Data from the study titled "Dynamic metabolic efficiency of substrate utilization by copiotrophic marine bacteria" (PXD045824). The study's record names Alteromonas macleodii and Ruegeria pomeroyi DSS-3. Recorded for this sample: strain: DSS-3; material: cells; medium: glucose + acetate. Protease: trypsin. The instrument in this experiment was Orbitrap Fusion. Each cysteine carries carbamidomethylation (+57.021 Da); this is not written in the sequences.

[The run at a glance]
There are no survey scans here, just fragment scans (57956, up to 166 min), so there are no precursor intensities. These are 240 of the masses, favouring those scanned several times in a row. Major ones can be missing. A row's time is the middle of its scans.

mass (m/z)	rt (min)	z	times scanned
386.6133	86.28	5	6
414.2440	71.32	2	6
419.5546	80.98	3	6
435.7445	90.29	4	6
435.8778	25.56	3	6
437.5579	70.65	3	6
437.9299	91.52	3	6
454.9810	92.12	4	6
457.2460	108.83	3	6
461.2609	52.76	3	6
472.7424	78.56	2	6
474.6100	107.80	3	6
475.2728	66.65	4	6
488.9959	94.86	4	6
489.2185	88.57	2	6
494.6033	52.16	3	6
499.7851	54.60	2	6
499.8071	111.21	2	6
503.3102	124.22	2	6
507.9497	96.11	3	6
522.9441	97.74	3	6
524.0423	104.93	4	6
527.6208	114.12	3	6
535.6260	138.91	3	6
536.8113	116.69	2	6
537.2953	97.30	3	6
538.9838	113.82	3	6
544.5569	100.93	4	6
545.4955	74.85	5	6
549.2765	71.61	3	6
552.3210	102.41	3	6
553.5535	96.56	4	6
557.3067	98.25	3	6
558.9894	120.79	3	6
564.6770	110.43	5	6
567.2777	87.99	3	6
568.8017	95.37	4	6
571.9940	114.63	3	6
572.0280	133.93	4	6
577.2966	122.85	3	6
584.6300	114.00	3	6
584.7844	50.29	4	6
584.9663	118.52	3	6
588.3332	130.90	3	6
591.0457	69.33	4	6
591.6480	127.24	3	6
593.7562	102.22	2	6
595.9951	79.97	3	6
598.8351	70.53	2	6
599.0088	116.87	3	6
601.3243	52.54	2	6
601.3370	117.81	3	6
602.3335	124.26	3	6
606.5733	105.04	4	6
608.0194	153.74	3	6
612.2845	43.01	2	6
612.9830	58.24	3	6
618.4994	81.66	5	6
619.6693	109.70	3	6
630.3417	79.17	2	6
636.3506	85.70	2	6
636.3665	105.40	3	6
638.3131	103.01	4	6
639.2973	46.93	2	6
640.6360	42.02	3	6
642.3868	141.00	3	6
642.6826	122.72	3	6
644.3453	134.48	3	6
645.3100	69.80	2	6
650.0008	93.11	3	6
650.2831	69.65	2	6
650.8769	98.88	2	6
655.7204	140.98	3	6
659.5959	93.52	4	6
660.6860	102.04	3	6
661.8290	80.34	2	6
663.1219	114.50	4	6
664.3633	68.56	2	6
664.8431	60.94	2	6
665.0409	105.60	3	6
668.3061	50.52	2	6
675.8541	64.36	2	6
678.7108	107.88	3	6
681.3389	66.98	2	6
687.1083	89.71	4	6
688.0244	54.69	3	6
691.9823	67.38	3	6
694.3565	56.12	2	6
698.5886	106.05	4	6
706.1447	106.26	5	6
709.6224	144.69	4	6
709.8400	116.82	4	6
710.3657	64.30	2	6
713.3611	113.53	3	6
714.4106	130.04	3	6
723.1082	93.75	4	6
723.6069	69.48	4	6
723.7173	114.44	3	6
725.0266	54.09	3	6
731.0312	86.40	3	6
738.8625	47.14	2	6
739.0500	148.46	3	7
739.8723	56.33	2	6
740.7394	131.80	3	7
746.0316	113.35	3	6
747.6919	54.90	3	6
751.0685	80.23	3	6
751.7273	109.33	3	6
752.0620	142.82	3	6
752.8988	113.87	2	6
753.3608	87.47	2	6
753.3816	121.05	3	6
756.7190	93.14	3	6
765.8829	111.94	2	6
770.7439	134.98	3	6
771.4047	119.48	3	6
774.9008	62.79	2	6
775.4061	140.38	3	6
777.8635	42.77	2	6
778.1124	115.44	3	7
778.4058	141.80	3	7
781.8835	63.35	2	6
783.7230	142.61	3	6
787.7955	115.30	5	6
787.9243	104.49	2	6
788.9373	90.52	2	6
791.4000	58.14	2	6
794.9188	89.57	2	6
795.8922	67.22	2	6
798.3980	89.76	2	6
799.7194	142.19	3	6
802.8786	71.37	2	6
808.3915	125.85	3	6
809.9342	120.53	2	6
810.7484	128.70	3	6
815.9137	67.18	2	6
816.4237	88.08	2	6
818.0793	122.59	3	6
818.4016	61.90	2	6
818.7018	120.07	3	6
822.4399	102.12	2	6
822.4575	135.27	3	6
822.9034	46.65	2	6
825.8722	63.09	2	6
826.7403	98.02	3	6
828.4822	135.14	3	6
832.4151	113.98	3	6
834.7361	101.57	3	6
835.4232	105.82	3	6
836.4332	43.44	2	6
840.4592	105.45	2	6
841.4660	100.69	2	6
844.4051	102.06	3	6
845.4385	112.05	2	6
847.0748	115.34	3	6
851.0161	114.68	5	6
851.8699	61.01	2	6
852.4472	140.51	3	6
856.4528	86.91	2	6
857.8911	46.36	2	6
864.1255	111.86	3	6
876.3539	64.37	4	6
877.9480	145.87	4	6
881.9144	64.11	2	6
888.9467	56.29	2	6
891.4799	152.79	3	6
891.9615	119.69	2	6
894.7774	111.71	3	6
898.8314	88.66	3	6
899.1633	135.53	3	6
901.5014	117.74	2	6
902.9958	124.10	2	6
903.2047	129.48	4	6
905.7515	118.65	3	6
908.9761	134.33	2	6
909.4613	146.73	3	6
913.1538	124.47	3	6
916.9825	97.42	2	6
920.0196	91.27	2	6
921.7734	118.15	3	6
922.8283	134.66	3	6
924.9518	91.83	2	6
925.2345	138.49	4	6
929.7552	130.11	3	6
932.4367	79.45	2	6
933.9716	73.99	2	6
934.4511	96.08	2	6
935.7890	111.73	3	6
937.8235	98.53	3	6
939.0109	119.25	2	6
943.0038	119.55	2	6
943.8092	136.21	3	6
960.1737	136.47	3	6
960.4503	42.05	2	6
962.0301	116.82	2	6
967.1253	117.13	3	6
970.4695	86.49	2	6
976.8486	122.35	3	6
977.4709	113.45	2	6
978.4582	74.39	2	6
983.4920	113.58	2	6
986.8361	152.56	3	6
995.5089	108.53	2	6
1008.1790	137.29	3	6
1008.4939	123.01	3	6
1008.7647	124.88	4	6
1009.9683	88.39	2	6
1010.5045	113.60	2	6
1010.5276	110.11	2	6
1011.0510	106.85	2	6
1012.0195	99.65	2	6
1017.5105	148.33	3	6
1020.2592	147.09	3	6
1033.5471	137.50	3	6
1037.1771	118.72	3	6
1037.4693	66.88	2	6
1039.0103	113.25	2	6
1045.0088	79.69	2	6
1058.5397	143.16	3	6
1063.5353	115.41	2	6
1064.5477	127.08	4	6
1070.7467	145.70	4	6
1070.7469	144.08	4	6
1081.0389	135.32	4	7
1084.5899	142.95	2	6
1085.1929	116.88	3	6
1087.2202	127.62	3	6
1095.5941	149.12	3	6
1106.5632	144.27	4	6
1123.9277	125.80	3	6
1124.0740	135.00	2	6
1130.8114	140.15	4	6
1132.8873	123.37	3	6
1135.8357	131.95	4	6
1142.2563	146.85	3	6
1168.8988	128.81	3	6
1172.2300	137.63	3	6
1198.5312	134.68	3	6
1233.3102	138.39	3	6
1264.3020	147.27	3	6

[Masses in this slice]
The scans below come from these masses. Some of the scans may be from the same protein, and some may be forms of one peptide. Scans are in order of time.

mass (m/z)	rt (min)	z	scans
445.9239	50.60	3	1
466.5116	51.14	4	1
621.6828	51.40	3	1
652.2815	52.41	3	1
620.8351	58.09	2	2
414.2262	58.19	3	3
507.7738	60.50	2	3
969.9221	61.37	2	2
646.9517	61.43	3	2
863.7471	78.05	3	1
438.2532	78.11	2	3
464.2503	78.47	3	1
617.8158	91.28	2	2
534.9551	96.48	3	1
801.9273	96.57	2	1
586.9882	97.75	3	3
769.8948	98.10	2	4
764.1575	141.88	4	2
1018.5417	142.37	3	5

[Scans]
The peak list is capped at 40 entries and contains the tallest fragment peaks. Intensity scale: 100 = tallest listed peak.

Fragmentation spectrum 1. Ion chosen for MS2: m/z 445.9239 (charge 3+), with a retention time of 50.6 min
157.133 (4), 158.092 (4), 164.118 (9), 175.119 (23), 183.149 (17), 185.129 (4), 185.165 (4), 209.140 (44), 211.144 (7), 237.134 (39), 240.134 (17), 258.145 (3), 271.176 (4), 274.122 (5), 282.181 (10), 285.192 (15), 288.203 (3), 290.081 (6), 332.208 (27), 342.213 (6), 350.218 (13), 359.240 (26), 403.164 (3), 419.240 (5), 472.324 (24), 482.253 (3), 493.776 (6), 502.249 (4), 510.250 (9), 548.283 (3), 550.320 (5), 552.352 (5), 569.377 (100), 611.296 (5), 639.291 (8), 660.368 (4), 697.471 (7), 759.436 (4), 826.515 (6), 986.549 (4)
ID: HVLCEKPIALR
Probability: 0.99
From: Oxidoreductase, Gfo/Idh/MocA family (SPO0865, Q5LV37)
Matched peaks:
y5+	569.377
a2+	209.140
b2+	237.134
b3-H2O+	332.208
y3+	359.240
y4+	472.324
y1+	175.119
int. PI-CO	183.149
int. EK-H2O	240.134
y5++	285.192
b3+	350.218
int. PIA	282.181
b4+	510.250
b5+	639.291
int. PI	211.144
y6+	697.471
y8++	493.776
int. CE	290.081
y7+	826.515
y3-NH3+	342.213
y5-NH3+	552.352
int. LC	274.122
y9++	550.320
a5+	611.296
y8+	986.549
y1-NH3+	158.092
int. IA-CO	157.133
int. IA	185.129
y2-NH3+	271.176
int. EK	258.145
y2+	288.203
int. LCE	403.164
a4+	482.253

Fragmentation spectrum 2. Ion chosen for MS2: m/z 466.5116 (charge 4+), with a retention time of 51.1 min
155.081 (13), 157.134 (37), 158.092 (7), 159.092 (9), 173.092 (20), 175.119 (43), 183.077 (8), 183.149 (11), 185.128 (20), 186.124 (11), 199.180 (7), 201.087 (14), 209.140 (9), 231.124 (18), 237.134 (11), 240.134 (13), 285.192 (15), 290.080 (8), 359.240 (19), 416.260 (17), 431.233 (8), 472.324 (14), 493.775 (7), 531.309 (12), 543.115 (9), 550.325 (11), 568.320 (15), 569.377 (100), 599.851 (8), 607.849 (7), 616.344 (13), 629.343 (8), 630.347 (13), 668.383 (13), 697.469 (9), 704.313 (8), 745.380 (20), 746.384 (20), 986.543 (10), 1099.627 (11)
Relative to scan 1, this peptide measures about 527.27 Da heavier. Shared peaks include that scan's y1+, y3+, y4+, y5+, y5++, y6+, y8+ and y8++.
ID: AAEAGKHVLCEKPIALR
Probability: 0.98
From: Oxidoreductase, Gfo/Idh/MocA family (SPO0865, Q5LV37)
Matched peaks:
y5+	569.377
y1+	175.119
int. IA-CO	157.134
int. IA	185.128
int. AE-CO	173.092
y3+	359.240
y5++	285.192
y4+	472.324
int. AE	201.087
y11++	668.383
y14+++	531.309
y9+	1099.627
int. GK	186.124
int. HV	237.134
y8+	986.543
y6+	697.469
int. HV-CO	209.140
y10++	599.851
int. AE-H2O	183.077
int. CE	290.080
y8++	493.775
y1-NH3+	158.092

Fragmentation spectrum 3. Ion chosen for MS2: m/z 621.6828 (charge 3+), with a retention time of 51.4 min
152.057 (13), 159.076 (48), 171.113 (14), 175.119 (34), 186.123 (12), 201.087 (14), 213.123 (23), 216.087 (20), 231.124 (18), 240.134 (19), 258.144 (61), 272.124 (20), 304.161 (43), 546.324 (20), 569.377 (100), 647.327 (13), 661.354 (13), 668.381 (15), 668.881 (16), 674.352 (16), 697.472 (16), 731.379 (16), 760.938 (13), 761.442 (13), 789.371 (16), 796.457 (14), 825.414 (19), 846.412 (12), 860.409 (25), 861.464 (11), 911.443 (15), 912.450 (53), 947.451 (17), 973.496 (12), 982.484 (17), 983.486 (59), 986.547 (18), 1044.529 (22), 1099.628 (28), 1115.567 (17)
Same neutral mass as scan 2, at another charge and at about the same time. The peaks in common include scan 2's y1+, y5+, y6+, y8+, y9+ and y11++.
ID: AAEAGKHVLCEKPIALR
Probability: 0.99
From: Oxidoreductase, Gfo/Idh/MocA family (SPO0865, Q5LV37)
Matched peaks:
y5+	569.377
y1+	175.119
y9+	1099.628
b3+	272.124
y8+	986.547
y11++ M+1	668.881
y6+	697.472
y11++	668.381
y14++	796.457
b7-H2O+	647.327
y13++ M+1	761.442
y13++	760.938
Probably mixed in: SAVASYDGTLQK/2 at m/z 620.32, with b2+ 159.076, b3+ 258.144, y5+ 546.324, y6+ 661.354, y8+ 911.443, y9+ 982.484

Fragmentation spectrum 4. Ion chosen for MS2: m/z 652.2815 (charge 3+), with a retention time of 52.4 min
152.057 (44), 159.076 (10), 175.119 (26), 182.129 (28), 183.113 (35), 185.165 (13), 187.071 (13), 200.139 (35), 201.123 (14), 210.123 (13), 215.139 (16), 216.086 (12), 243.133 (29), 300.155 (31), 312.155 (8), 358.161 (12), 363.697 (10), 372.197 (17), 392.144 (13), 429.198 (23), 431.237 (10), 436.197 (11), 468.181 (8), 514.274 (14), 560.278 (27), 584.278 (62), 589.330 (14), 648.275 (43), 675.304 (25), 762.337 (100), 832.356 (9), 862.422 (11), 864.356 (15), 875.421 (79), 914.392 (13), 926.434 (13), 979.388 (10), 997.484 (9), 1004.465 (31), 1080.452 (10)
ID: QVTGGFSYHNTDPDNM[+15.9949]R
Probability: 0.90
From: Oxidoreductase, Gfo/Idh/MocA family (SPO0865, Q5LV37)
Matched peaks:
y5-CH4SO+	584.278
y5+	648.275
a2+	200.139
y1+	175.119
y3-CH4SO+	372.197
y7+	864.356
y8-CH4SO+	914.392
b2-H2O+	210.123
y3+	436.197
b3-NH3+	312.155
Probably mixed in: ADLELSDEQQR/2 at m/z 652.31, with b2+ 187.071, b3+ 300.155, b4+ 429.198, y3+ 431.237, y4+ 560.278, y5+ 675.304, y6+ 762.337, y7+ 875.421, y8+ 1004.465

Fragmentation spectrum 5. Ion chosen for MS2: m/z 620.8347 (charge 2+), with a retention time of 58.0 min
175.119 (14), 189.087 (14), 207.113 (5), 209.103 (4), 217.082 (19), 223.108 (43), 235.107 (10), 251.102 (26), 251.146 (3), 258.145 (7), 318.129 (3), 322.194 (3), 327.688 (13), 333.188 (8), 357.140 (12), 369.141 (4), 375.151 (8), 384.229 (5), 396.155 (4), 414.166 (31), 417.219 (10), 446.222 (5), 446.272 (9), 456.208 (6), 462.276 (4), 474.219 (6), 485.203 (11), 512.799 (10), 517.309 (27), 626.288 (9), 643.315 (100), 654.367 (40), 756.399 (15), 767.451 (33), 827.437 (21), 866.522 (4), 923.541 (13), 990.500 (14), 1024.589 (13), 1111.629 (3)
ID: SETGVIHAIASR
Probability: 0.99
From: Oxidoreductase, Gfo/Idh/MocA family (SPO0865, Q5LV37)
Matched peaks:
y6+	654.367
y7+	767.451
y5+	517.309
b2+	217.082
a2+	189.087
y1+	175.119
y9+	923.541
y6++	327.688
y10+	1024.589
b4-H2O+	357.140
y10++	512.799
y4+	446.272
y3+	333.188
b4+	375.151
int. TGV	258.145
b5+	474.219
b5-H2O+	456.208
y7++	384.229
a5+	446.222
y8+	866.522
y9++	462.276
int. HA	209.103
b3+	318.129
Probably mixed in: SYYAIPENQR/2 at m/z 620.80, with b2+ 251.102, b3+ 414.166, y3+ 417.219, b4+ 485.203, y5+ 643.315, y6+ 756.399, y7+ 827.437, y8+ 990.500

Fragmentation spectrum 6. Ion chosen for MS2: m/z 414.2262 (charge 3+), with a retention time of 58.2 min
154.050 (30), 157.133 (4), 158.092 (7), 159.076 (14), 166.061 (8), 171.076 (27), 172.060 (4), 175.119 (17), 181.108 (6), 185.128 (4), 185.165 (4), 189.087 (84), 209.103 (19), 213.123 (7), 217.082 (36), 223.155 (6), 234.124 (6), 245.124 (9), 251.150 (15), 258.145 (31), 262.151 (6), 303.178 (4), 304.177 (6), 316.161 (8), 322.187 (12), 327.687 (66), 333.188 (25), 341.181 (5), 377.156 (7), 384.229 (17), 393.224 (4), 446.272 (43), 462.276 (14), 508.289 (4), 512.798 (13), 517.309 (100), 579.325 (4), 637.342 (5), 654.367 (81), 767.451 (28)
The same neutral mass as scan 5, in a different charge state and at about the same time. The peaks in common include scan 5's y4+, y5+, y6+, y6++, y7+, y7++, y9++ and y10++.
ID: SETGVIHAIASR
Probability: 0.99
From: Oxidoreductase, Gfo/Idh/MocA family (SPO0865, Q5LV37)
Matched peaks:
y5+	517.309
a2+	189.087
y6+	654.367
y6++	327.687
y4+	446.272
b2+	217.082
int. TGV	258.145
y7+	767.451
y3+	333.188
int. HA	209.103
y1+	175.119
y7++	384.229
int. IH	251.150
int. TG	159.076
y9++	462.276
y10++	512.798
int. IHA	322.187
y2-NH3+	245.124
y3-NH3+	316.161
y1-NH3+	158.092
int. HA-CO	181.108
y2+	262.151
int. IH-CO	223.155
y6-NH3+	637.342
int. HAIA	393.224
int. AI	185.128
int. AI-CO	157.133

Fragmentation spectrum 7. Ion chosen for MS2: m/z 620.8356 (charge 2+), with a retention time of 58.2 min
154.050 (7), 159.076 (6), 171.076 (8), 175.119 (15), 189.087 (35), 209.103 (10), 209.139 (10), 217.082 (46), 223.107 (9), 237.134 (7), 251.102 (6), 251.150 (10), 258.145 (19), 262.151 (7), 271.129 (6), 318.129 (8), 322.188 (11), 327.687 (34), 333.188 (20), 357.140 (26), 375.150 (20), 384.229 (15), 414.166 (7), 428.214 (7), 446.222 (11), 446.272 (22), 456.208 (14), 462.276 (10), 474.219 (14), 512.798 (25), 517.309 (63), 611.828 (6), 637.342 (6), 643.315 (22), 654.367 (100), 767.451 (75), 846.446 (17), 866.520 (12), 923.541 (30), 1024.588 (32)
The same neutral mass as scan 6, at another charge and at about the same time. Recurring here: that scan's y4+, y5+, y6+, y6++, y7+, y7++, y9++ and y10++.
ID: SETGVIHAIASR
Probability: 0.99
From: Oxidoreductase, Gfo/Idh/MocA family (SPO0865, Q5LV37)
Matched peaks:
y6+	654.367
y7+	767.451
y5+	517.309
b2+	217.082
a2+	189.087
y6++	327.687
y10+	1024.588
y9+	923.541
b4-H2O+	357.140
y10++	512.798
y4+	446.272
y3+	333.188
b4+	375.150
int. TGV	258.145
y1+	175.119
y7++	384.229
b5+	474.219
b5-H2O+	456.208
y8+	866.520
a5+	446.222
int. IHA	322.188
y9++	462.276
int. IH	251.150
int. HA	209.103
b3+	318.129
y2+	262.151
int. TG	159.076
y6-NH3+	637.342
prec-H2O++	611.828

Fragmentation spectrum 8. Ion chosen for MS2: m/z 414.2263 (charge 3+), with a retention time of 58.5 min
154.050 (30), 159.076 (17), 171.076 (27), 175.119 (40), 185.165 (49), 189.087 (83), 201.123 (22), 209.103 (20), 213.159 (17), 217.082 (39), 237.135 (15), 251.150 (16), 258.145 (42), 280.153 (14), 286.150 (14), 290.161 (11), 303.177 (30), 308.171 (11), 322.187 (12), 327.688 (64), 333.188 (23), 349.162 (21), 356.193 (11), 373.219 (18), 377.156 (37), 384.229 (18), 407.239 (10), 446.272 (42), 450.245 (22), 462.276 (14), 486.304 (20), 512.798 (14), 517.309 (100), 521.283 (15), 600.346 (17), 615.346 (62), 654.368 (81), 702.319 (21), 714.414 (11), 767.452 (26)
Same precursor as scan 6 and at about the same time. Shared peaks include that scan's y4+, y5+, y6+, y6++, y7+, y7++, y9++ and y10++.
ID: SETGVIHAIASR
Probability: 0.99
From: Oxidoreductase, Gfo/Idh/MocA family (SPO0865, Q5LV37)
Matched peaks:
y5+	517.309
a2+	189.087
y6+	654.368
y6++	327.688
int. VI-CO	185.165
int. TGV	258.145
y4+	446.272
y1+	175.119
b2+	217.082
y7+	767.452
y3+	333.188
int. HA	209.103
y7++	384.229
int. VI	213.159
int. TG	159.076
int. IH	251.150
y10++	512.798
y9++	462.276
int. IHA	322.187
int. GVIH	407.239

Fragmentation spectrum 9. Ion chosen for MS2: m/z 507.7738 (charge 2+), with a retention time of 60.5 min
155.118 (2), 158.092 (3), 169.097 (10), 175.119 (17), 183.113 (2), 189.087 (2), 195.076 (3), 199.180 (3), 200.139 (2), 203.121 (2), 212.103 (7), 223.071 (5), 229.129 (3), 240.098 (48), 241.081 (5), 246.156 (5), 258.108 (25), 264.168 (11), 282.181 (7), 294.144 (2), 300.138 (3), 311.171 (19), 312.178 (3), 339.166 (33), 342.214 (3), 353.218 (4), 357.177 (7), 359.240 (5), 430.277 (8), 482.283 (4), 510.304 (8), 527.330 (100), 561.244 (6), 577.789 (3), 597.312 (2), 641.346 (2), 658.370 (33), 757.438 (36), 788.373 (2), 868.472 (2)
ID: EQVMPAIAR
Probability: 0.99
From: Oxidoreductase, Gfo/Idh/MocA family (SPO0865, Q5LV37)
Matched peaks:
y5+	527.330
b2-H2O+	240.098
y7+	757.438
b3-H2O+	339.166
y6+	658.370
b2+	258.108
y1+	175.119
y5++	264.168
int. PA	169.097
y4+	430.277
y5-NH3+	510.304
int. PAI	282.181
b3+	357.177
b2-NH3+	241.081
y2+	246.156
y3+	359.240
int. PAIA	353.218
y2-NH3+	229.129
int. MPA	300.138
y3-NH3+	342.214
y1-NH3+	158.092
y6-NH3+	641.346
y8-NH3+	868.472

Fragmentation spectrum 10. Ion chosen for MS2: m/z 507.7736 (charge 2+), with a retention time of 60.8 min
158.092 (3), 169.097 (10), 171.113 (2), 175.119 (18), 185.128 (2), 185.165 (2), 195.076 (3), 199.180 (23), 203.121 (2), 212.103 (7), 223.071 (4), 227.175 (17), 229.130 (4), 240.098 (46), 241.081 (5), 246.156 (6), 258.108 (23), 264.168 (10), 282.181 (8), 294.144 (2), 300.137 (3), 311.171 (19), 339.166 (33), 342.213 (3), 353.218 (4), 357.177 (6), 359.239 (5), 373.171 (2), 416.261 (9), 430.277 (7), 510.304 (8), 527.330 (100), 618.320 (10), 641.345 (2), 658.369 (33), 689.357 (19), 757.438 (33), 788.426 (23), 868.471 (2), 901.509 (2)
Same precursor as scan 9 and at about the same time. Recurring here: that scan's y1+, y2+, y3+, y4+, y5+, y5++, y6+ and y7+.
ID: EQVMPAIAR
Probability: 0.99
From: Oxidoreductase, Gfo/Idh/MocA family (SPO0865, Q5LV37)
Matched peaks:
y5+	527.330
b2-H2O+	240.098
y7+	757.438
b3-H2O+	339.166
y6+	658.369
b2+	258.108
y1+	175.119
y5++	264.168
int. PA	169.097
y5-NH3+	510.304
int. PAI	282.181
y4+	430.277
b3+	357.177
y2+	246.156
b2-NH3+	241.081
y3+	359.239
int. PAIA	353.218
y2-NH3+	229.130
y1-NH3+	158.092
y3-NH3+	342.213
int. MPA	300.137
y6-NH3+	641.345
y8-NH3+	868.471
int. AI	185.128
Probably mixed in: LLVASDVAAR/2 at m/z 507.80, with b2+ 227.175, y4+ 416.261, y6+ 618.320, y7+ 689.357, y8+ 788.426, y9+ 901.509

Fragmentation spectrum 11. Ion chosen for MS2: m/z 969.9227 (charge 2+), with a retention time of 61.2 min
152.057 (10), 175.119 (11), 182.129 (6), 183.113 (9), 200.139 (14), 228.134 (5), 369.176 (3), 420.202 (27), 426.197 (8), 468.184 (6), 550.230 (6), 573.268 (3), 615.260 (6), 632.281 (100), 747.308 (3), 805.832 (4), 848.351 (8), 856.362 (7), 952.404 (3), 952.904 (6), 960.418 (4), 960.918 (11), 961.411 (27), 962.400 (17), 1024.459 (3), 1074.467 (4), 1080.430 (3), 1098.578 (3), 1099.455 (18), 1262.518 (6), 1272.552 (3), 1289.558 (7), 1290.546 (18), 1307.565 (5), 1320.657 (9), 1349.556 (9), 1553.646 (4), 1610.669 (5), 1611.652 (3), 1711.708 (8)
Relative to scan 4, the neutral mass is about 15.99 Da lighter. Recurring here: scan 4's y1+. Moved by the same mass: scan 4's y3+ to 420.202, y5+ to 632.281, y7+ to 848.351.
ID: QVTGGFSYHNTDPDNMR
Probability: 0.99
From: Oxidoreductase, Gfo/Idh/MocA family (SPO0865, Q5LV37)
Matched peaks:
y5+	632.281
prec-NH3++	961.411
y3+	420.202
b12-NH3+	1290.546
y9+	1099.455
y8+	962.400
a2+	200.139
prec-H2O++	960.918
y1+	175.119
y11+	1349.556
y15+	1711.708
b5-NH3+	426.197
y7+	848.351
b12-H2O+	1289.558
y15++	856.362
y9++	550.230
y10+	1262.518
int. HNTD	468.184
y5-NH3+	615.260
b2+	228.134
y14+	1610.669
b12+	1307.565
y14++	805.832
b10-NH3+	1074.467
b9-NH3+	960.418
y13+	1553.646
b4-NH3+	369.176
b6-NH3+	573.268
y6+	747.308

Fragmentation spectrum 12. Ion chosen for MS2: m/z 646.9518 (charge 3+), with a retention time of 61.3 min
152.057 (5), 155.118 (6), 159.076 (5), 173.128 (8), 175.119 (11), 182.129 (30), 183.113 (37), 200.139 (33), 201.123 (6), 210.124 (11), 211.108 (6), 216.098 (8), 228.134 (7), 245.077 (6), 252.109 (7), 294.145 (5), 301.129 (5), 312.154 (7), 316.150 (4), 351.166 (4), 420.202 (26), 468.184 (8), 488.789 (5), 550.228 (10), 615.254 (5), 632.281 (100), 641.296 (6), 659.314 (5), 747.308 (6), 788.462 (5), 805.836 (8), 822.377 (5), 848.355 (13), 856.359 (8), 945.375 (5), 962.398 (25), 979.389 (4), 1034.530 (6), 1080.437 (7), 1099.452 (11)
Same neutral mass as scan 11, at another charge and at about the same time. Recurring here: that scan's y5+, y6+, y7+, y8+, y9+, y9++, y14++ and y15++.
ID: QVTGGFSYHNTDPDNMR
Probability: 0.99
From: Oxidoreductase, Gfo/Idh/MocA family (SPO0865, Q5LV37)
Matched peaks:
y5+	632.281
int. VT-H2O	183.113
a2+	200.139
y3+	420.202
y8+	962.398
y7+	848.355
y1+	175.119
y9+	1099.452
b2-H2O+	210.124
y9++	550.228
y15++	856.359
int. HNTD	468.184
int. VT-CO	173.128
int. NT	216.098
y14++	805.836
b2+	228.134
b3-NH3+	312.154
int. HN	252.109
int. VT	201.123
y6+	747.308
b2-NH3+	211.108
int. TG	159.076
y5-NH3+	615.254
b8-H2O+	822.377
b7-H2O+	659.314
int. YH	301.129
y8-NH3+	945.375

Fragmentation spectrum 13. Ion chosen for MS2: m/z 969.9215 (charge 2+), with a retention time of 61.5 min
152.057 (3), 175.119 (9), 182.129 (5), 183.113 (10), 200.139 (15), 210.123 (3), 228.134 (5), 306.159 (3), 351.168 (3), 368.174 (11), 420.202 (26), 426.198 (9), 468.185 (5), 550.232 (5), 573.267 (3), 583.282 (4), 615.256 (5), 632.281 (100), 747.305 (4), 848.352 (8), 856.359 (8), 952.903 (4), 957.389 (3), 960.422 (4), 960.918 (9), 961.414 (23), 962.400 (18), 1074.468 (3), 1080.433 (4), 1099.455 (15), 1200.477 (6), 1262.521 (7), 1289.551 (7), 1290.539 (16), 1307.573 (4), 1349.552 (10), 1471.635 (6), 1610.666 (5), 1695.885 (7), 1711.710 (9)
The same precursor as scan 11 and at about the same time. Shared peaks include that scan's y8+, y9+, y9++, y10+, y11+, y14+, y15+ and y15++.
ID: QVTGGFSYHNTDPDNMR
Probability: 0.99
From: Oxidoreductase, Gfo/Idh/MocA family (SPO0865, Q5LV37)
Matched peaks:
y5+	632.281
y3+	420.202
prec-NH3++	961.414
y8+	962.400
b12-NH3+	1290.539
y9+	1099.455
a2+	200.139
y11+	1349.552
b5-NH3+	426.198
y15+	1711.710
prec-H2O++	960.918
y1+	175.119
y15++	856.359
y7+	848.352
y10+	1262.521
b12-H2O+	1289.551
y5-NH3+	615.256
int. HNTD	468.185
y14+	1610.666
y9++	550.232
b2+	228.134
y6+	747.305
b9-NH3+	960.422
b12+	1307.573
b6-NH3+	573.267
y2+	306.159
b10-NH3+	1074.468
b2-H2O+	210.123
Probably mixed in: MVHVSAIGADGDSDSAYSR/2 at m/z 969.44, with b3+ 368.174, y5+ 583.282, y9+ 957.389, y12+ 1200.477, y15+ 1471.635

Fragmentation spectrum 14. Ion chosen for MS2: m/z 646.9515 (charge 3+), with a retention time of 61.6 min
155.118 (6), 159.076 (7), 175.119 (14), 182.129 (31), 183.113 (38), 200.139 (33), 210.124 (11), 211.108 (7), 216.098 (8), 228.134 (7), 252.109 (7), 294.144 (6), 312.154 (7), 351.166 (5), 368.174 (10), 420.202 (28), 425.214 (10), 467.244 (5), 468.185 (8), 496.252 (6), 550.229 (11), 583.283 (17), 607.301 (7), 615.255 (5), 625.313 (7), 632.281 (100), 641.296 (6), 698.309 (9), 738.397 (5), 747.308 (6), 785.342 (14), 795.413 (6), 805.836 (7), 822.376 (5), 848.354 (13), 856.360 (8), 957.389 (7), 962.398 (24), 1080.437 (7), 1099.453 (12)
Same precursor as scan 12 and at about the same time. Shared peaks include scan 12's y5+, y6+, y7+, y8+, y9+, y9++, y14++ and y15++.
ID: QVTGGFSYHNTDPDNMR
Probability: 0.99
From: Oxidoreductase, Gfo/Idh/MocA family (SPO0865, Q5LV37)
Matched peaks:
y5+	632.281
a2+	200.139
y3+	420.202
y8+	962.398
y1+	175.119
y7+	848.354
y9+	1099.453
y9++	550.229
b2-H2O+	210.124
b5-H2O+	425.214
int. HNTD	468.185
int. NT	216.098
y15++	856.360
b3-NH3+	312.154
int. HN	252.109
y14++	805.836
b2+	228.134
b2-NH3+	211.108
int. TG	159.076
y6+	747.308
y5-NH3+	615.255
b8-H2O+	822.376
Probably mixed in: MVHVSAIGADGDSDSAYSR/3 at m/z 646.63, with b3+ 368.174, b4+ 467.244, y4+ 496.252, y5+ 583.283, b6+ 625.313, y6+ 698.309, b7+ 738.397, y7+ 785.342, b8+ 795.413, y9+ 957.389

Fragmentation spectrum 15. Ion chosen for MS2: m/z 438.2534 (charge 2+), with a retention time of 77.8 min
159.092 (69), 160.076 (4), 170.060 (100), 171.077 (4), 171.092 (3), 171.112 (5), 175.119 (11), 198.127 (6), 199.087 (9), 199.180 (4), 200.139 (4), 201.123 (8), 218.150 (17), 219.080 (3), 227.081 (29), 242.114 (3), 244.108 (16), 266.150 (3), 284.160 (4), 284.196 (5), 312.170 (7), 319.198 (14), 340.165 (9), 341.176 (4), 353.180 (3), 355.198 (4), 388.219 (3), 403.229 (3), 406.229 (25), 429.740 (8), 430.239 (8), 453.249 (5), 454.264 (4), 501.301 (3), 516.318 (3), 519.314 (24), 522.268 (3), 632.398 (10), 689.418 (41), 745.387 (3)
ID: WGILSTAK
Probability: 0.99
From: Oxidoreductase, Gfo/Idh/MocA family (SPO0865, Q5LV37)
Matched peaks:
imm. W	159.092
y7+	689.418
y4+	406.229
y5+	519.314
y2+	218.150
b2+	244.108
y3+	319.198
y6+	632.398
y2-NH3+	201.123
prec-NH3++ M+1	430.239
prec-NH3++	429.740
int. GI	171.112
int. GIL	284.196
y2-H2O+	200.139
y4-H2O+	388.219
y5-H2O+	501.301

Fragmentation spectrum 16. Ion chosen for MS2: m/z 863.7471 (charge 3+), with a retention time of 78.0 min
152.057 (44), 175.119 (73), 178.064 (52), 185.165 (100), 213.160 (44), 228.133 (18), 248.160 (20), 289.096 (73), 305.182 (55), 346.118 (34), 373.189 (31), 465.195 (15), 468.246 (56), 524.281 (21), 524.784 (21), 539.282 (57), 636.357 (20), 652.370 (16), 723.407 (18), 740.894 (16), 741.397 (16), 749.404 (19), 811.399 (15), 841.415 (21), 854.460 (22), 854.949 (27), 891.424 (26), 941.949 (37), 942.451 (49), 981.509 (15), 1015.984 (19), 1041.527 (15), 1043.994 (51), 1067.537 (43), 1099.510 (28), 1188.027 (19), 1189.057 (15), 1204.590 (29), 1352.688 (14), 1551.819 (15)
ID: unassigned
Part of the spectrum fits: VICQGFTGSQGTFHSEQAIAYGTK/3 at m/z 863.08, with b2+ 213.160, y2+ 248.160, y3+ 305.182, b3+ 373.189, y4+ 468.246, y5+ 539.282, y6+ 652.370, y7+ 723.407, y10+ 1067.537, y11+ 1204.590

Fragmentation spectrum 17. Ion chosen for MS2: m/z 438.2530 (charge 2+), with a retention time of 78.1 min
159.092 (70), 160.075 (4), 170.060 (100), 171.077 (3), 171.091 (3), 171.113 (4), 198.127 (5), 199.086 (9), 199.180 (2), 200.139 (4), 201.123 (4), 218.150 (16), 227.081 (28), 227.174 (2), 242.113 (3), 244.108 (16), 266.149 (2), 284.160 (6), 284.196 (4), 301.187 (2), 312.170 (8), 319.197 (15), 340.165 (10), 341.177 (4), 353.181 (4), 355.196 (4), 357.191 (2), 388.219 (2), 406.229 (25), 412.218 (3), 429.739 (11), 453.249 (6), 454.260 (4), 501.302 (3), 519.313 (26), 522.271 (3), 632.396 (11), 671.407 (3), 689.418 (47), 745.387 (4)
Same precursor as scan 15 and at about the same time. Shared peaks include that scan's b2+, y2+, y3+, y4+, y5+, y6+ and y7+.
ID: WGILSTAK
Probability: 0.99
From: Oxidoreductase, Gfo/Idh/MocA family (SPO0865, Q5LV37)
Matched peaks:
imm. W	159.092
y7+	689.418
y5+	519.313
y4+	406.229
b2+	244.108
y2+	218.150
y3+	319.197
y6+	632.396
prec-NH3++	429.739
int. GIL	284.196
y2-NH3+	201.123
int. GI	171.113
y2-H2O+	200.139
y5-H2O+	501.302
y7-H2O+	671.407
y4-H2O+	388.219
b3+	357.191
y3-H2O+	301.187
int. IL-CO	199.180
int. IL	227.174

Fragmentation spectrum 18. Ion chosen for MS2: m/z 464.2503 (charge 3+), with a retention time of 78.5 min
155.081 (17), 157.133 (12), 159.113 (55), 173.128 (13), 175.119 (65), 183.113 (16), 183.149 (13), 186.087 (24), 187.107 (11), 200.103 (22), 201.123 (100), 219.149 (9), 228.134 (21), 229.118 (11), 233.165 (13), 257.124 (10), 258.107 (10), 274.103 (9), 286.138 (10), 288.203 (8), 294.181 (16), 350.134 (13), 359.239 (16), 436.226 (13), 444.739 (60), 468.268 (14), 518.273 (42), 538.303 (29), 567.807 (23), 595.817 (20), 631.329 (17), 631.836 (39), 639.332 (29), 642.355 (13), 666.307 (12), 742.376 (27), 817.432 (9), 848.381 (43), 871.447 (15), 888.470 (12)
ID: GAGAVFPLEMSRR
Probability: 0.90
From: Oxidoreductase, Gfo/Idh/MocA family (SPO0865, Q5LV37)
Matched peaks:
y1+	175.119
y7++	444.739
y8++	518.273
y11++	631.836
b3+	186.087
y9++	567.807
int. AGA	200.103
int. GAV	228.134
y7-NH3+	871.447
y7-NH3++	436.226
y7+	888.470
b4+	257.124
Probably mixed in: DLGAALGCYGHVR/3 at m/z 463.56, with b2+ 229.118, b3+ 286.138, y4+ 468.268, y5+ 631.329, y7+ 848.381

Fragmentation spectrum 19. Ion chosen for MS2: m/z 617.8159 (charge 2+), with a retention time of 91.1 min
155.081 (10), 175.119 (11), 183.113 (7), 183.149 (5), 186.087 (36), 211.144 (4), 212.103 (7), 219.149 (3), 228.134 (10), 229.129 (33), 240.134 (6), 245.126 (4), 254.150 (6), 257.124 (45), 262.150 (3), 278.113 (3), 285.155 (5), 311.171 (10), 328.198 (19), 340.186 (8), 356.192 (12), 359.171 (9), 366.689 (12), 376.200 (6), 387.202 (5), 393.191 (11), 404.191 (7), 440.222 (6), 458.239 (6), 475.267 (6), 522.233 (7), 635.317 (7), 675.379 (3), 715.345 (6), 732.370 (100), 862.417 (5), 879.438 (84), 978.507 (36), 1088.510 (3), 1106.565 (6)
Compared with scan 18, this peptide measures about 156.11 Da lighter. Shared peaks include that scan's b3+, b4+ and y1+. Moved by the same mass, divided by the ion's charge: that scan's y7+ to 732.370 (y6+ here), y7++ to 366.689 (y6++ here), y8++ to 440.222 (y7++ here).
ID: GAGAVFPLEMSR
Probability: 0.99
From: Oxidoreductase, Gfo/Idh/MocA family (SPO0865, Q5LV37)
Matched peaks:
y6+	732.370
y7+	879.438
b4+	257.124
b3+	186.087
y8+	978.507
a4+	229.129
a5+	328.198
y6++	366.689
b5+	356.192
y3+	393.191
y1+	175.119
int. GAV	228.134
int. PLE	340.186
y5+	635.317
y4+	522.233
y6-NH3+	715.345
y7++	440.222
y10+	1106.565
y7-NH3+	862.417
int. PL-CO	183.149
y2-NH3+	245.126
int. PL	211.144
y2+	262.150

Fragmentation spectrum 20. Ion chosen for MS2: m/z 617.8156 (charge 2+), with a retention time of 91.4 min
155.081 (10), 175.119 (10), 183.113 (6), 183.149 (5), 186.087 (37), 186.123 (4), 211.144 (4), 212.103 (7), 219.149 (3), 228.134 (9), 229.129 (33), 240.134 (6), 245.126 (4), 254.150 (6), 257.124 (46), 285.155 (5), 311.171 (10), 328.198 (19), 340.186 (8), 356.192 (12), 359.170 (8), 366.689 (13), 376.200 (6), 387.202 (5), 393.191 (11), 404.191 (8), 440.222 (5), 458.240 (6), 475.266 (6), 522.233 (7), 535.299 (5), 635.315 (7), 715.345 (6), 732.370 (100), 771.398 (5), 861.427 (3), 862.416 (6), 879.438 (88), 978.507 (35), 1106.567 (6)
The same precursor as scan 19 and at about the same time. The peaks in common include that scan's y4+, y5+, y6+, y6++, y7+, y7++, y8+ and y10+.
ID: GAGAVFPLEMSR
Probability: 0.99
From: Oxidoreductase, Gfo/Idh/MocA family (SPO0865, Q5LV37)
Matched peaks:
y6+	732.370
y7+	879.438
b4+	257.124
b3+	186.087
y8+	978.507
a4+	229.129
a5+	328.198
y6++	366.689
b5+	356.192
y3+	393.191
y1+	175.119
int. GAV	228.134
int. PLE	340.186
y5+	635.315
y4+	522.233
y7-NH3+	862.416
y6-NH3+	715.345
y10+	1106.567
y7++	440.222
int. PL-CO	183.149
int. PL	211.144
y2-NH3+	245.126
y7-H2O+	861.427

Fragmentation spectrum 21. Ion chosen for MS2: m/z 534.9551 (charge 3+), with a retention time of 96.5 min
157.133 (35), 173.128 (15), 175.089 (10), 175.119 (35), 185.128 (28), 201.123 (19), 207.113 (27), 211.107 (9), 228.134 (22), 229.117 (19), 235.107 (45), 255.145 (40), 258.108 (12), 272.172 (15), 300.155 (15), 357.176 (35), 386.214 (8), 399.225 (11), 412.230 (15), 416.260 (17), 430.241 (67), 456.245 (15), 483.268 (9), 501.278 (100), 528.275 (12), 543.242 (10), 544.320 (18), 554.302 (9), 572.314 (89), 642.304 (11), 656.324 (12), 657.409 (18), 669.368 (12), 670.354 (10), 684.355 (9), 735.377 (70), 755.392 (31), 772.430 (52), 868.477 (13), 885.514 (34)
ID: VQEVIDAIYAAGTPR
Probability: 0.99
From: Oxidoreductase, Gfo/Idh/MocA family (SPO0865, Q5LV37)
Matched peaks:
y5+	501.278
y6+	572.314
y7+	735.377
y4+	430.241
int. YA	235.107
y2-NH3+	255.145
b3+	357.176
y1+	175.119
b7+	755.392
y4-NH3++	207.113
b2+	228.134
int. EV	229.117
int. EV-CO	201.123
b4+	456.245
y2+	272.172
int. IDA	300.155
y4-H2O+	412.230
b8+	868.477
int. QE	258.108
int. VIDA	399.225
b6+	684.355
y5-H2O+	483.268
b2-NH3+	211.107
y6-H2O+	554.302
Probably mixed in: ALIDLQGALR/2 at m/z 535.32, with b2+ 185.128, y4+ 416.260, y5+ 544.320, y7+ 772.430, y8+ 885.514

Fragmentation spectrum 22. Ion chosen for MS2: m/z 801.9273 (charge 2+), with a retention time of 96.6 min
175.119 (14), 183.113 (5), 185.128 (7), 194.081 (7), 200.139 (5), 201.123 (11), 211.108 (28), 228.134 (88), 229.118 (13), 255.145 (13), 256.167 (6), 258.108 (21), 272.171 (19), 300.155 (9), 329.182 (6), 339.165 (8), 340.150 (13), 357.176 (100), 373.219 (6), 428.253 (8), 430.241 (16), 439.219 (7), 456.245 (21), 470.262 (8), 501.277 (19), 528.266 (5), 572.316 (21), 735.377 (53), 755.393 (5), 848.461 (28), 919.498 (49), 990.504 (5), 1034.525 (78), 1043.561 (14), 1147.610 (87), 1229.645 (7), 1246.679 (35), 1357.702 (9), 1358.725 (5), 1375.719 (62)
Same neutral mass as scan 21, in a different charge state and at about the same time. Shared peaks include scan 21's b4+, b7+, y1+, y2+, y4+, y5+, y6+ and y7+.
ID: VQEVIDAIYAAGTPR
Probability: 0.99
From: Oxidoreductase, Gfo/Idh/MocA family (SPO0865, Q5LV37)
Matched peaks:
b3+	357.176
b2+	228.134
y11+	1147.610
y10+	1034.525
y13+	1375.719
y7+	735.377
y9+	919.498
y12+	1246.679
y8+	848.461
b2-NH3+	211.108
y6+	572.316
b4+	456.245
int. QE	258.108
y2+	272.171
y5+	501.277
y4+	430.241
y1+	175.119
b3-NH3+	340.150
int. EV	229.118
y2-NH3+	255.145
int. EV-CO	201.123
int. IDA	300.155
y13-H2O+	1357.702
int. QEVI	470.262
b3-H2O+	339.165
a4+	428.253
y12-NH3+	1229.645
b4-NH3+	439.219
int. AI	185.128
y3+	373.219
a3+	329.182
a2+	200.139
b7+	755.393

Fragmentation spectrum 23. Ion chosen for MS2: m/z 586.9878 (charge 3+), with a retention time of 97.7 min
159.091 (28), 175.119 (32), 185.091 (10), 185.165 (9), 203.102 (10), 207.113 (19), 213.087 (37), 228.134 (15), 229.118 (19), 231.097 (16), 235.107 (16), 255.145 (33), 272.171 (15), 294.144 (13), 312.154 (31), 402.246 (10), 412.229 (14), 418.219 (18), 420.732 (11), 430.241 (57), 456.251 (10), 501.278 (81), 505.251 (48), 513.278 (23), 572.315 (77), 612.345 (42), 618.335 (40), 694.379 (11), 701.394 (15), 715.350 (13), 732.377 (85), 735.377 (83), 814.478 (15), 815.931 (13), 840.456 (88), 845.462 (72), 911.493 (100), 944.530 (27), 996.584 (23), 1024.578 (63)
Relative to scan 21, this peptide measures about 156.10 Da heavier. The peaks in common include that scan's y1+, y2+, y4+, y5+, y6+ and y7+. Moved by the same mass: that scan's b3+ to 513.278 (b4+ here), b4+ to 612.345 (b5+ here), b6+ to 840.456 (b7+ here), b7+ to 911.493 (b8+ here), b8+ to 1024.578 (b9+ here).
ID: RVQEVIDAIYAAGTPR
Probability: 0.99
From: Oxidoreductase, Gfo/Idh/MocA family (SPO0865, Q5LV37)
Matched peaks:
b8+	911.493
b7+	840.456
y7+	735.377
y5+	501.278
y6+	572.315
b9+	1024.578
y4+	430.241
b5+	612.345
y2-NH3+	255.145
y1+	175.119
a9+	996.584
b4+	513.278
y4-NH3++	207.113
int. EV	229.118
int. YA	235.107
y2+	272.171
int. VQ	228.134
y4-H2O+	412.229
b7++	420.732
b8++	456.251

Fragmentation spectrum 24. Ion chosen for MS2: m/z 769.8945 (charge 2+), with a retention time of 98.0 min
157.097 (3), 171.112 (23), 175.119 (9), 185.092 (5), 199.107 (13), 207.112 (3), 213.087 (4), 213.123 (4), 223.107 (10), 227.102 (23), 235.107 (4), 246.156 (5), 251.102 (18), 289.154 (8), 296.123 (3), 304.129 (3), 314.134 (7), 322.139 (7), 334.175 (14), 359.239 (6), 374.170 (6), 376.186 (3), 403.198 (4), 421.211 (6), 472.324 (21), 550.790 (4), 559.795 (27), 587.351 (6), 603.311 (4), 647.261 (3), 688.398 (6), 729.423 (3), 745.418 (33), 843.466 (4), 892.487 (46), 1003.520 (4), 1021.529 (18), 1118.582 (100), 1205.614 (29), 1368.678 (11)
ID: VAYSPEFGTDILAR
Probability: 0.99
From: Oxidoreductase, Gfo/Idh/MocA family (SPO0865, Q5LV37)
Matched peaks:
y10+	1118.582
y8+	892.487
y7+	745.418
y11+	1205.614
y10++	559.795
int. PE	227.102
b2+	171.112
y4+	472.324
y9+	1021.529
int. YS	251.102
b3+	334.175
int. PE-CO	199.107
y12+	1368.678
int. YS-CO	223.107
y1+	175.119
int. AYS	322.139
int. SPE	314.134
y3+	359.239
b4+	421.211
y6+	688.398
int. PEF	374.170
y5+	587.351
int. SP	185.092
y2+	246.156
y11++	603.311
y10-H2O++	550.790
int. AY	235.107
y9-H2O+	1003.520
b4-H2O+	403.198
int. AYS-H2O	304.129
int. AY-CO	207.112
int. SP-CO	157.097
int. PEFGTD	647.261
int. SPE-H2O	296.123

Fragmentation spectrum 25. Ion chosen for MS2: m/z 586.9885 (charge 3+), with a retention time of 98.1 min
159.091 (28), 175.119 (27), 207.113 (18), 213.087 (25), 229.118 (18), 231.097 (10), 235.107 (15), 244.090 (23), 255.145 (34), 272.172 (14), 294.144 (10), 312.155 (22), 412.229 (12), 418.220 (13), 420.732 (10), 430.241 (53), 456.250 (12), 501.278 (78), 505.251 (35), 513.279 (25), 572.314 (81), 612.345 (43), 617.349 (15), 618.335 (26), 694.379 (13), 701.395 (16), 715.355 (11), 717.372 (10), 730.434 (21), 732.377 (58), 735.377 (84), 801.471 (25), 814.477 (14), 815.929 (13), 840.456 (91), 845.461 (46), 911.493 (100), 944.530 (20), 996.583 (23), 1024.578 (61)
Same precursor as scan 23 and at about the same time. Recurring here: scan 23's b8++, b9+, y1+, y2+, y4+, y5+, y6+ and y7+.
ID: RVQEVIDAIYAAGTPR
Probability: 0.99
From: Oxidoreductase, Gfo/Idh/MocA family (SPO0865, Q5LV37)
Matched peaks:
b8+	911.493
b7+	840.456
y7+	735.377
y6+	572.314
y5+	501.278
b9+	1024.578
y4+	430.241
b5+	612.345
y2-NH3+	255.145
y1+	175.119
b4+	513.279
a9+	996.583
int. EV	229.118
y4-NH3++	207.113
int. YA	235.107
y2+	272.172
y4-H2O+	412.229
b8++	456.250
y7-H2O+	717.372
b7++	420.732

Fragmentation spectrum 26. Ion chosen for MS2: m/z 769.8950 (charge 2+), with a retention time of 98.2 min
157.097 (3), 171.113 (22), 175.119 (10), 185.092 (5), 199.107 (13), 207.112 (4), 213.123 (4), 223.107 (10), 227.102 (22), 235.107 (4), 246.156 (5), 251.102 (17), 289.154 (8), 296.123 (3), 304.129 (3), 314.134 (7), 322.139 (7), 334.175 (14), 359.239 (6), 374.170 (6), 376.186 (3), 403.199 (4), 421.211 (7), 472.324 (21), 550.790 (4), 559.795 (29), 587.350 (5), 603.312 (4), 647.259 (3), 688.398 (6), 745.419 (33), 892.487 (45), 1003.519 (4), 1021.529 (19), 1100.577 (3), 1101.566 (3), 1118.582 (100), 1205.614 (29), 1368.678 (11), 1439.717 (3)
Same precursor as scan 24 and at about the same time. Shared peaks include that scan's y7+, y8+, y9+, y10+, y10++, y11+, y11++ and y12+.
ID: VAYSPEFGTDILAR
Probability: 0.99
From: Oxidoreductase, Gfo/Idh/MocA family (SPO0865, Q5LV37)
Matched peaks:
y10+	1118.582
y8+	892.487
y7+	745.419
y11+	1205.614
y10++	559.795
b2+	171.113
int. PE	227.102
y4+	472.324
y9+	1021.529
int. YS	251.102
b3+	334.175
int. PE-CO	199.107
y12+	1368.678
y1+	175.119
int. YS-CO	223.107
int. AYS	322.139
int. SPE	314.134
b4+	421.211
y3+	359.239
int. PEF	374.170
y6+	688.398
y5+	587.350
int. SP	185.092
y2+	246.156
y10-H2O++	550.790
y11++	603.312
int. AY	235.107
y9-H2O+	1003.519
int. AY-CO	207.112
b4-H2O+	403.199
int. AYS-H2O	304.129
int. SPE-H2O	296.123
int. SP-CO	157.097
y13+	1439.717
y10-NH3+	1101.566
y10-H2O+	1100.577

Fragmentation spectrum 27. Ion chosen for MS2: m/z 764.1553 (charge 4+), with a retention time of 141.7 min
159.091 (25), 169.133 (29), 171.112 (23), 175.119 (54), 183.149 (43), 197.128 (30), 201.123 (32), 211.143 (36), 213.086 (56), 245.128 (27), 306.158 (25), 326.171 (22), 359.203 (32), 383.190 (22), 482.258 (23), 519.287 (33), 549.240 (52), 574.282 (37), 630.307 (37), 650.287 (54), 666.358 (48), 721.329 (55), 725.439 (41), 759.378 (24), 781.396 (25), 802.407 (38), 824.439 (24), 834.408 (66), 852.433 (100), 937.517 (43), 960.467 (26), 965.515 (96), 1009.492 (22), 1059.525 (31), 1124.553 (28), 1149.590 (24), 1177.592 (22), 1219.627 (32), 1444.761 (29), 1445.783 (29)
ID: NRPELGGGALPDIGVYPVVTTLLATGGEMR
Probability: 0.90
From: Oxidoreductase, Gfo/Idh/MocA family (SPO0865, Q5LV37)
Matched peaks:
b9+	852.433
b10+	965.515
y8+	834.408
int. PD	213.086
y7+	721.329
y6+	650.287
y1+	175.119
y5+	549.240
int. LP-CO	183.149
a10+	937.517
int. LP	211.143
int. VT	201.123
int. PV	197.128
int. PV-CO	169.133
y14+	1444.761
y2+	306.158
b8+	781.396
a9+	824.439
y11+	1149.590
int. PDIGV	482.258
int. LG	171.112
int. LPD	326.171
int. PDIG	383.190
b12+	1177.592

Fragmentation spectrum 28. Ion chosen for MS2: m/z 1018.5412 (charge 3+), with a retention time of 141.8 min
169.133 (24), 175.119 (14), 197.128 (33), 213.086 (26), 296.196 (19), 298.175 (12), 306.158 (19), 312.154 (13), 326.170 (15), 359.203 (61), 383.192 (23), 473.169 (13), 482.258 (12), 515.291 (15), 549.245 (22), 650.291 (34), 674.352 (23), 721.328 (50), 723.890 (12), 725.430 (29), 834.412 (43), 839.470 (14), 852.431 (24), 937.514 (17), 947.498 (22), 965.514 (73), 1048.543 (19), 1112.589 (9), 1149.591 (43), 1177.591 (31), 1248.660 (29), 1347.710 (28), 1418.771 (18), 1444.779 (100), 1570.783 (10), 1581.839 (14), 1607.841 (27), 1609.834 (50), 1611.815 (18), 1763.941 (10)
Same neutral mass as scan 27, in a different charge state and at about the same time. The peaks in common include that scan's y1+, y2+, y5+, y6+, y7+, y8+, y11+ and y14+.
ID: NRPELGGGALPDIGVYPVVTTLLATGGEMR
Probability: 0.99
From: Oxidoreductase, Gfo/Idh/MocA family (SPO0865, Q5LV37)
Matched peaks:
y14+	1444.779
b10+	965.514
y7+	721.328
b16+	1609.834
y8+	834.412
y11+	1149.591
y6+	650.291
int. PV	197.128
b12+	1177.591
y12+	1248.660
b14+	1347.710
y15+	1607.841
int. PD	213.086
b9+	852.431
int. PV-CO	169.133
b14++	674.352
int. PDIG	383.192
y9+	947.498
y5+	549.245
y2+	306.158
int. PVV	296.196
y10+	1048.543
a10+	937.514
int. LPD	326.170
a16+	1581.839
y1+	175.119
b15++	723.890
int. PDIGV	482.258
y17+	1763.941

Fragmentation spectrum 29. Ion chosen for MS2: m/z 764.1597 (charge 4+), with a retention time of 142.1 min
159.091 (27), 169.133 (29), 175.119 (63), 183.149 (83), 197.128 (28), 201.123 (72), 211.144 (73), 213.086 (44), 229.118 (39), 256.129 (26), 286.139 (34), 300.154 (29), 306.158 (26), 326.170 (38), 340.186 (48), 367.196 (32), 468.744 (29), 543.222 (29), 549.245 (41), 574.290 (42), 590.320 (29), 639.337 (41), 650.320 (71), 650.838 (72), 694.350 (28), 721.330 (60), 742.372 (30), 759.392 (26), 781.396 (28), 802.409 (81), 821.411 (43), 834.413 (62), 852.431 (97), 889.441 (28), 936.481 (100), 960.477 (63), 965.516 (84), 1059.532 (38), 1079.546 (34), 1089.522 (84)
The same neutral mass as scan 28, in a different charge state and at about the same time. The peaks in common include that scan's b9+, b10+, y1+, y2+, y5+, y7+ and y8+.
ID: NRPELGGGALPDIGVYPVVTTLLATGGEMR
Probability: 0.90
From: Oxidoreductase, Gfo/Idh/MocA family (SPO0865, Q5LV37)
Matched peaks:
b9+	852.431
b10+	965.516
b6-NH3+	650.320
y1+	175.119
y8+	834.413
y7+	721.330
int. PEL	340.186
y5+	549.245
int. LPD	326.170
int. DIG	286.139
int. ELG	300.154
b8+	781.396
y2+	306.158

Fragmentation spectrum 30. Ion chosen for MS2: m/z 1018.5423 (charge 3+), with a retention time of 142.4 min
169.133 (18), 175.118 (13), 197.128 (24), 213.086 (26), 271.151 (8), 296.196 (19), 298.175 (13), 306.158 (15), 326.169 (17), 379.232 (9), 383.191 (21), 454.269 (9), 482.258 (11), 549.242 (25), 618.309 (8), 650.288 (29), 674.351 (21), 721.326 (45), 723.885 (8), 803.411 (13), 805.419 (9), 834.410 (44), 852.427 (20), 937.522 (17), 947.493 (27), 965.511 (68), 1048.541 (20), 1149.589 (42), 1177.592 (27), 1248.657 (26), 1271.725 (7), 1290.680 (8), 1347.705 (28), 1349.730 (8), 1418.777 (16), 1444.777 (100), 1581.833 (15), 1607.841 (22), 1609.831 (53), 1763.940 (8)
Same precursor as scan 28. Shared peaks include scan 28's y8+, y9+, y10+, y11+, y12+, y14+, y15+ and y17+.
ID: NRPELGGGALPDIGVYPVVTTLLATGGEMR
Probability: 0.99
From: Oxidoreductase, Gfo/Idh/MocA family (SPO0865, Q5LV37)
Matched peaks:
y14+	1444.777
b10+	965.511
b16+	1609.831
y7+	721.326
y8+	834.410
y11+	1149.589
y6+	650.288
b14+	1347.705
b12+	1177.592
y9+	947.493
y12+	1248.657
int. PD	213.086
y5+	549.242
int. PV	197.128
y15+	1607.841
int. PDIG	383.191
b14++	674.351
b9+	852.427
y10+	1048.541
int. PVV	296.196
int. PV-CO	169.133
int. LPD	326.169
a10+	937.522
a16+	1581.833
y2+	306.158
y1+	175.118
int. PDIGV	482.258
b16++	805.419
b15++	723.885
y17+	1763.940
b13+	1290.680
b2+	271.151

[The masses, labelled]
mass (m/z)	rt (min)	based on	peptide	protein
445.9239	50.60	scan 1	HVLCEKPIALR	Oxidoreductase, Gfo/Idh/MocA family (Q5LV37)
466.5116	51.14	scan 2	AAEAGKHVLCEKPIALR	Oxidoreductase, Gfo/Idh/MocA family (Q5LV37)
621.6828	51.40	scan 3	AAEAGKHVLCEKPIALR	Oxidoreductase, Gfo/Idh/MocA family (Q5LV37)
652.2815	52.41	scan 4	QVTGGFSYHNTDPDNM[+15.9949]R	Oxidoreductase, Gfo/Idh/MocA family (Q5LV37)
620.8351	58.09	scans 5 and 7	SETGVIHAIASR	Oxidoreductase, Gfo/Idh/MocA family (Q5LV37)
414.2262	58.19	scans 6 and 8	SETGVIHAIASR	Oxidoreductase, Gfo/Idh/MocA family (Q5LV37)
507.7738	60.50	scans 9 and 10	EQVMPAIAR	Oxidoreductase, Gfo/Idh/MocA family (Q5LV37)
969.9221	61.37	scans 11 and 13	QVTGGFSYHNTDPDNMR	Oxidoreductase, Gfo/Idh/MocA family (Q5LV37)
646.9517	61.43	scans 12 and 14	QVTGGFSYHNTDPDNMR	Oxidoreductase, Gfo/Idh/MocA family (Q5LV37)
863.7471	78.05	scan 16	unassigned	-
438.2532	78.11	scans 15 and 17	WGILSTAK	Oxidoreductase, Gfo/Idh/MocA family (Q5LV37)
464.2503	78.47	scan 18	GAGAVFPLEMSRR	Oxidoreductase, Gfo/Idh/MocA family (Q5LV37)
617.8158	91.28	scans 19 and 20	GAGAVFPLEMSR	Oxidoreductase, Gfo/Idh/MocA family (Q5LV37)
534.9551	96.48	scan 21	VQEVIDAIYAAGTPR	Oxidoreductase, Gfo/Idh/MocA family (Q5LV37)
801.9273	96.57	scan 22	VQEVIDAIYAAGTPR	Oxidoreductase, Gfo/Idh/MocA family (Q5LV37)
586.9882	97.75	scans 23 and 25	RVQEVIDAIYAAGTPR	Oxidoreductase, Gfo/Idh/MocA family (Q5LV37)
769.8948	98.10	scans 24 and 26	VAYSPEFGTDILAR	Oxidoreductase, Gfo/Idh/MocA family (Q5LV37)
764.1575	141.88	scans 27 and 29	NRPELGGGALPDIGVYPVVTTLLATGGEMR	Oxidoreductase, Gfo/Idh/MocA family (Q5LV37)
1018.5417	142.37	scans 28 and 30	NRPELGGGALPDIGVYPVVTTLLATGGEMR	Oxidoreductase, Gfo/Idh/MocA family (Q5LV37)

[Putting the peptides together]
- Scans 1, 2, 3, 4, 5, 6, 7, 8, 9, 10, 11, 12, 13, 14, 15, 17, 18, 19, 20, 21, 22, 23, 24, 25, 26, 27, 28, 29 and 30: 12 peptides of Oxidoreductase, Gfo/Idh/MocA family (SPO0865, Q5LV37). These scans cover residues 10-17, 21-41, 90-106, 153-199, 205-218 and 301-328 of its 330 residues.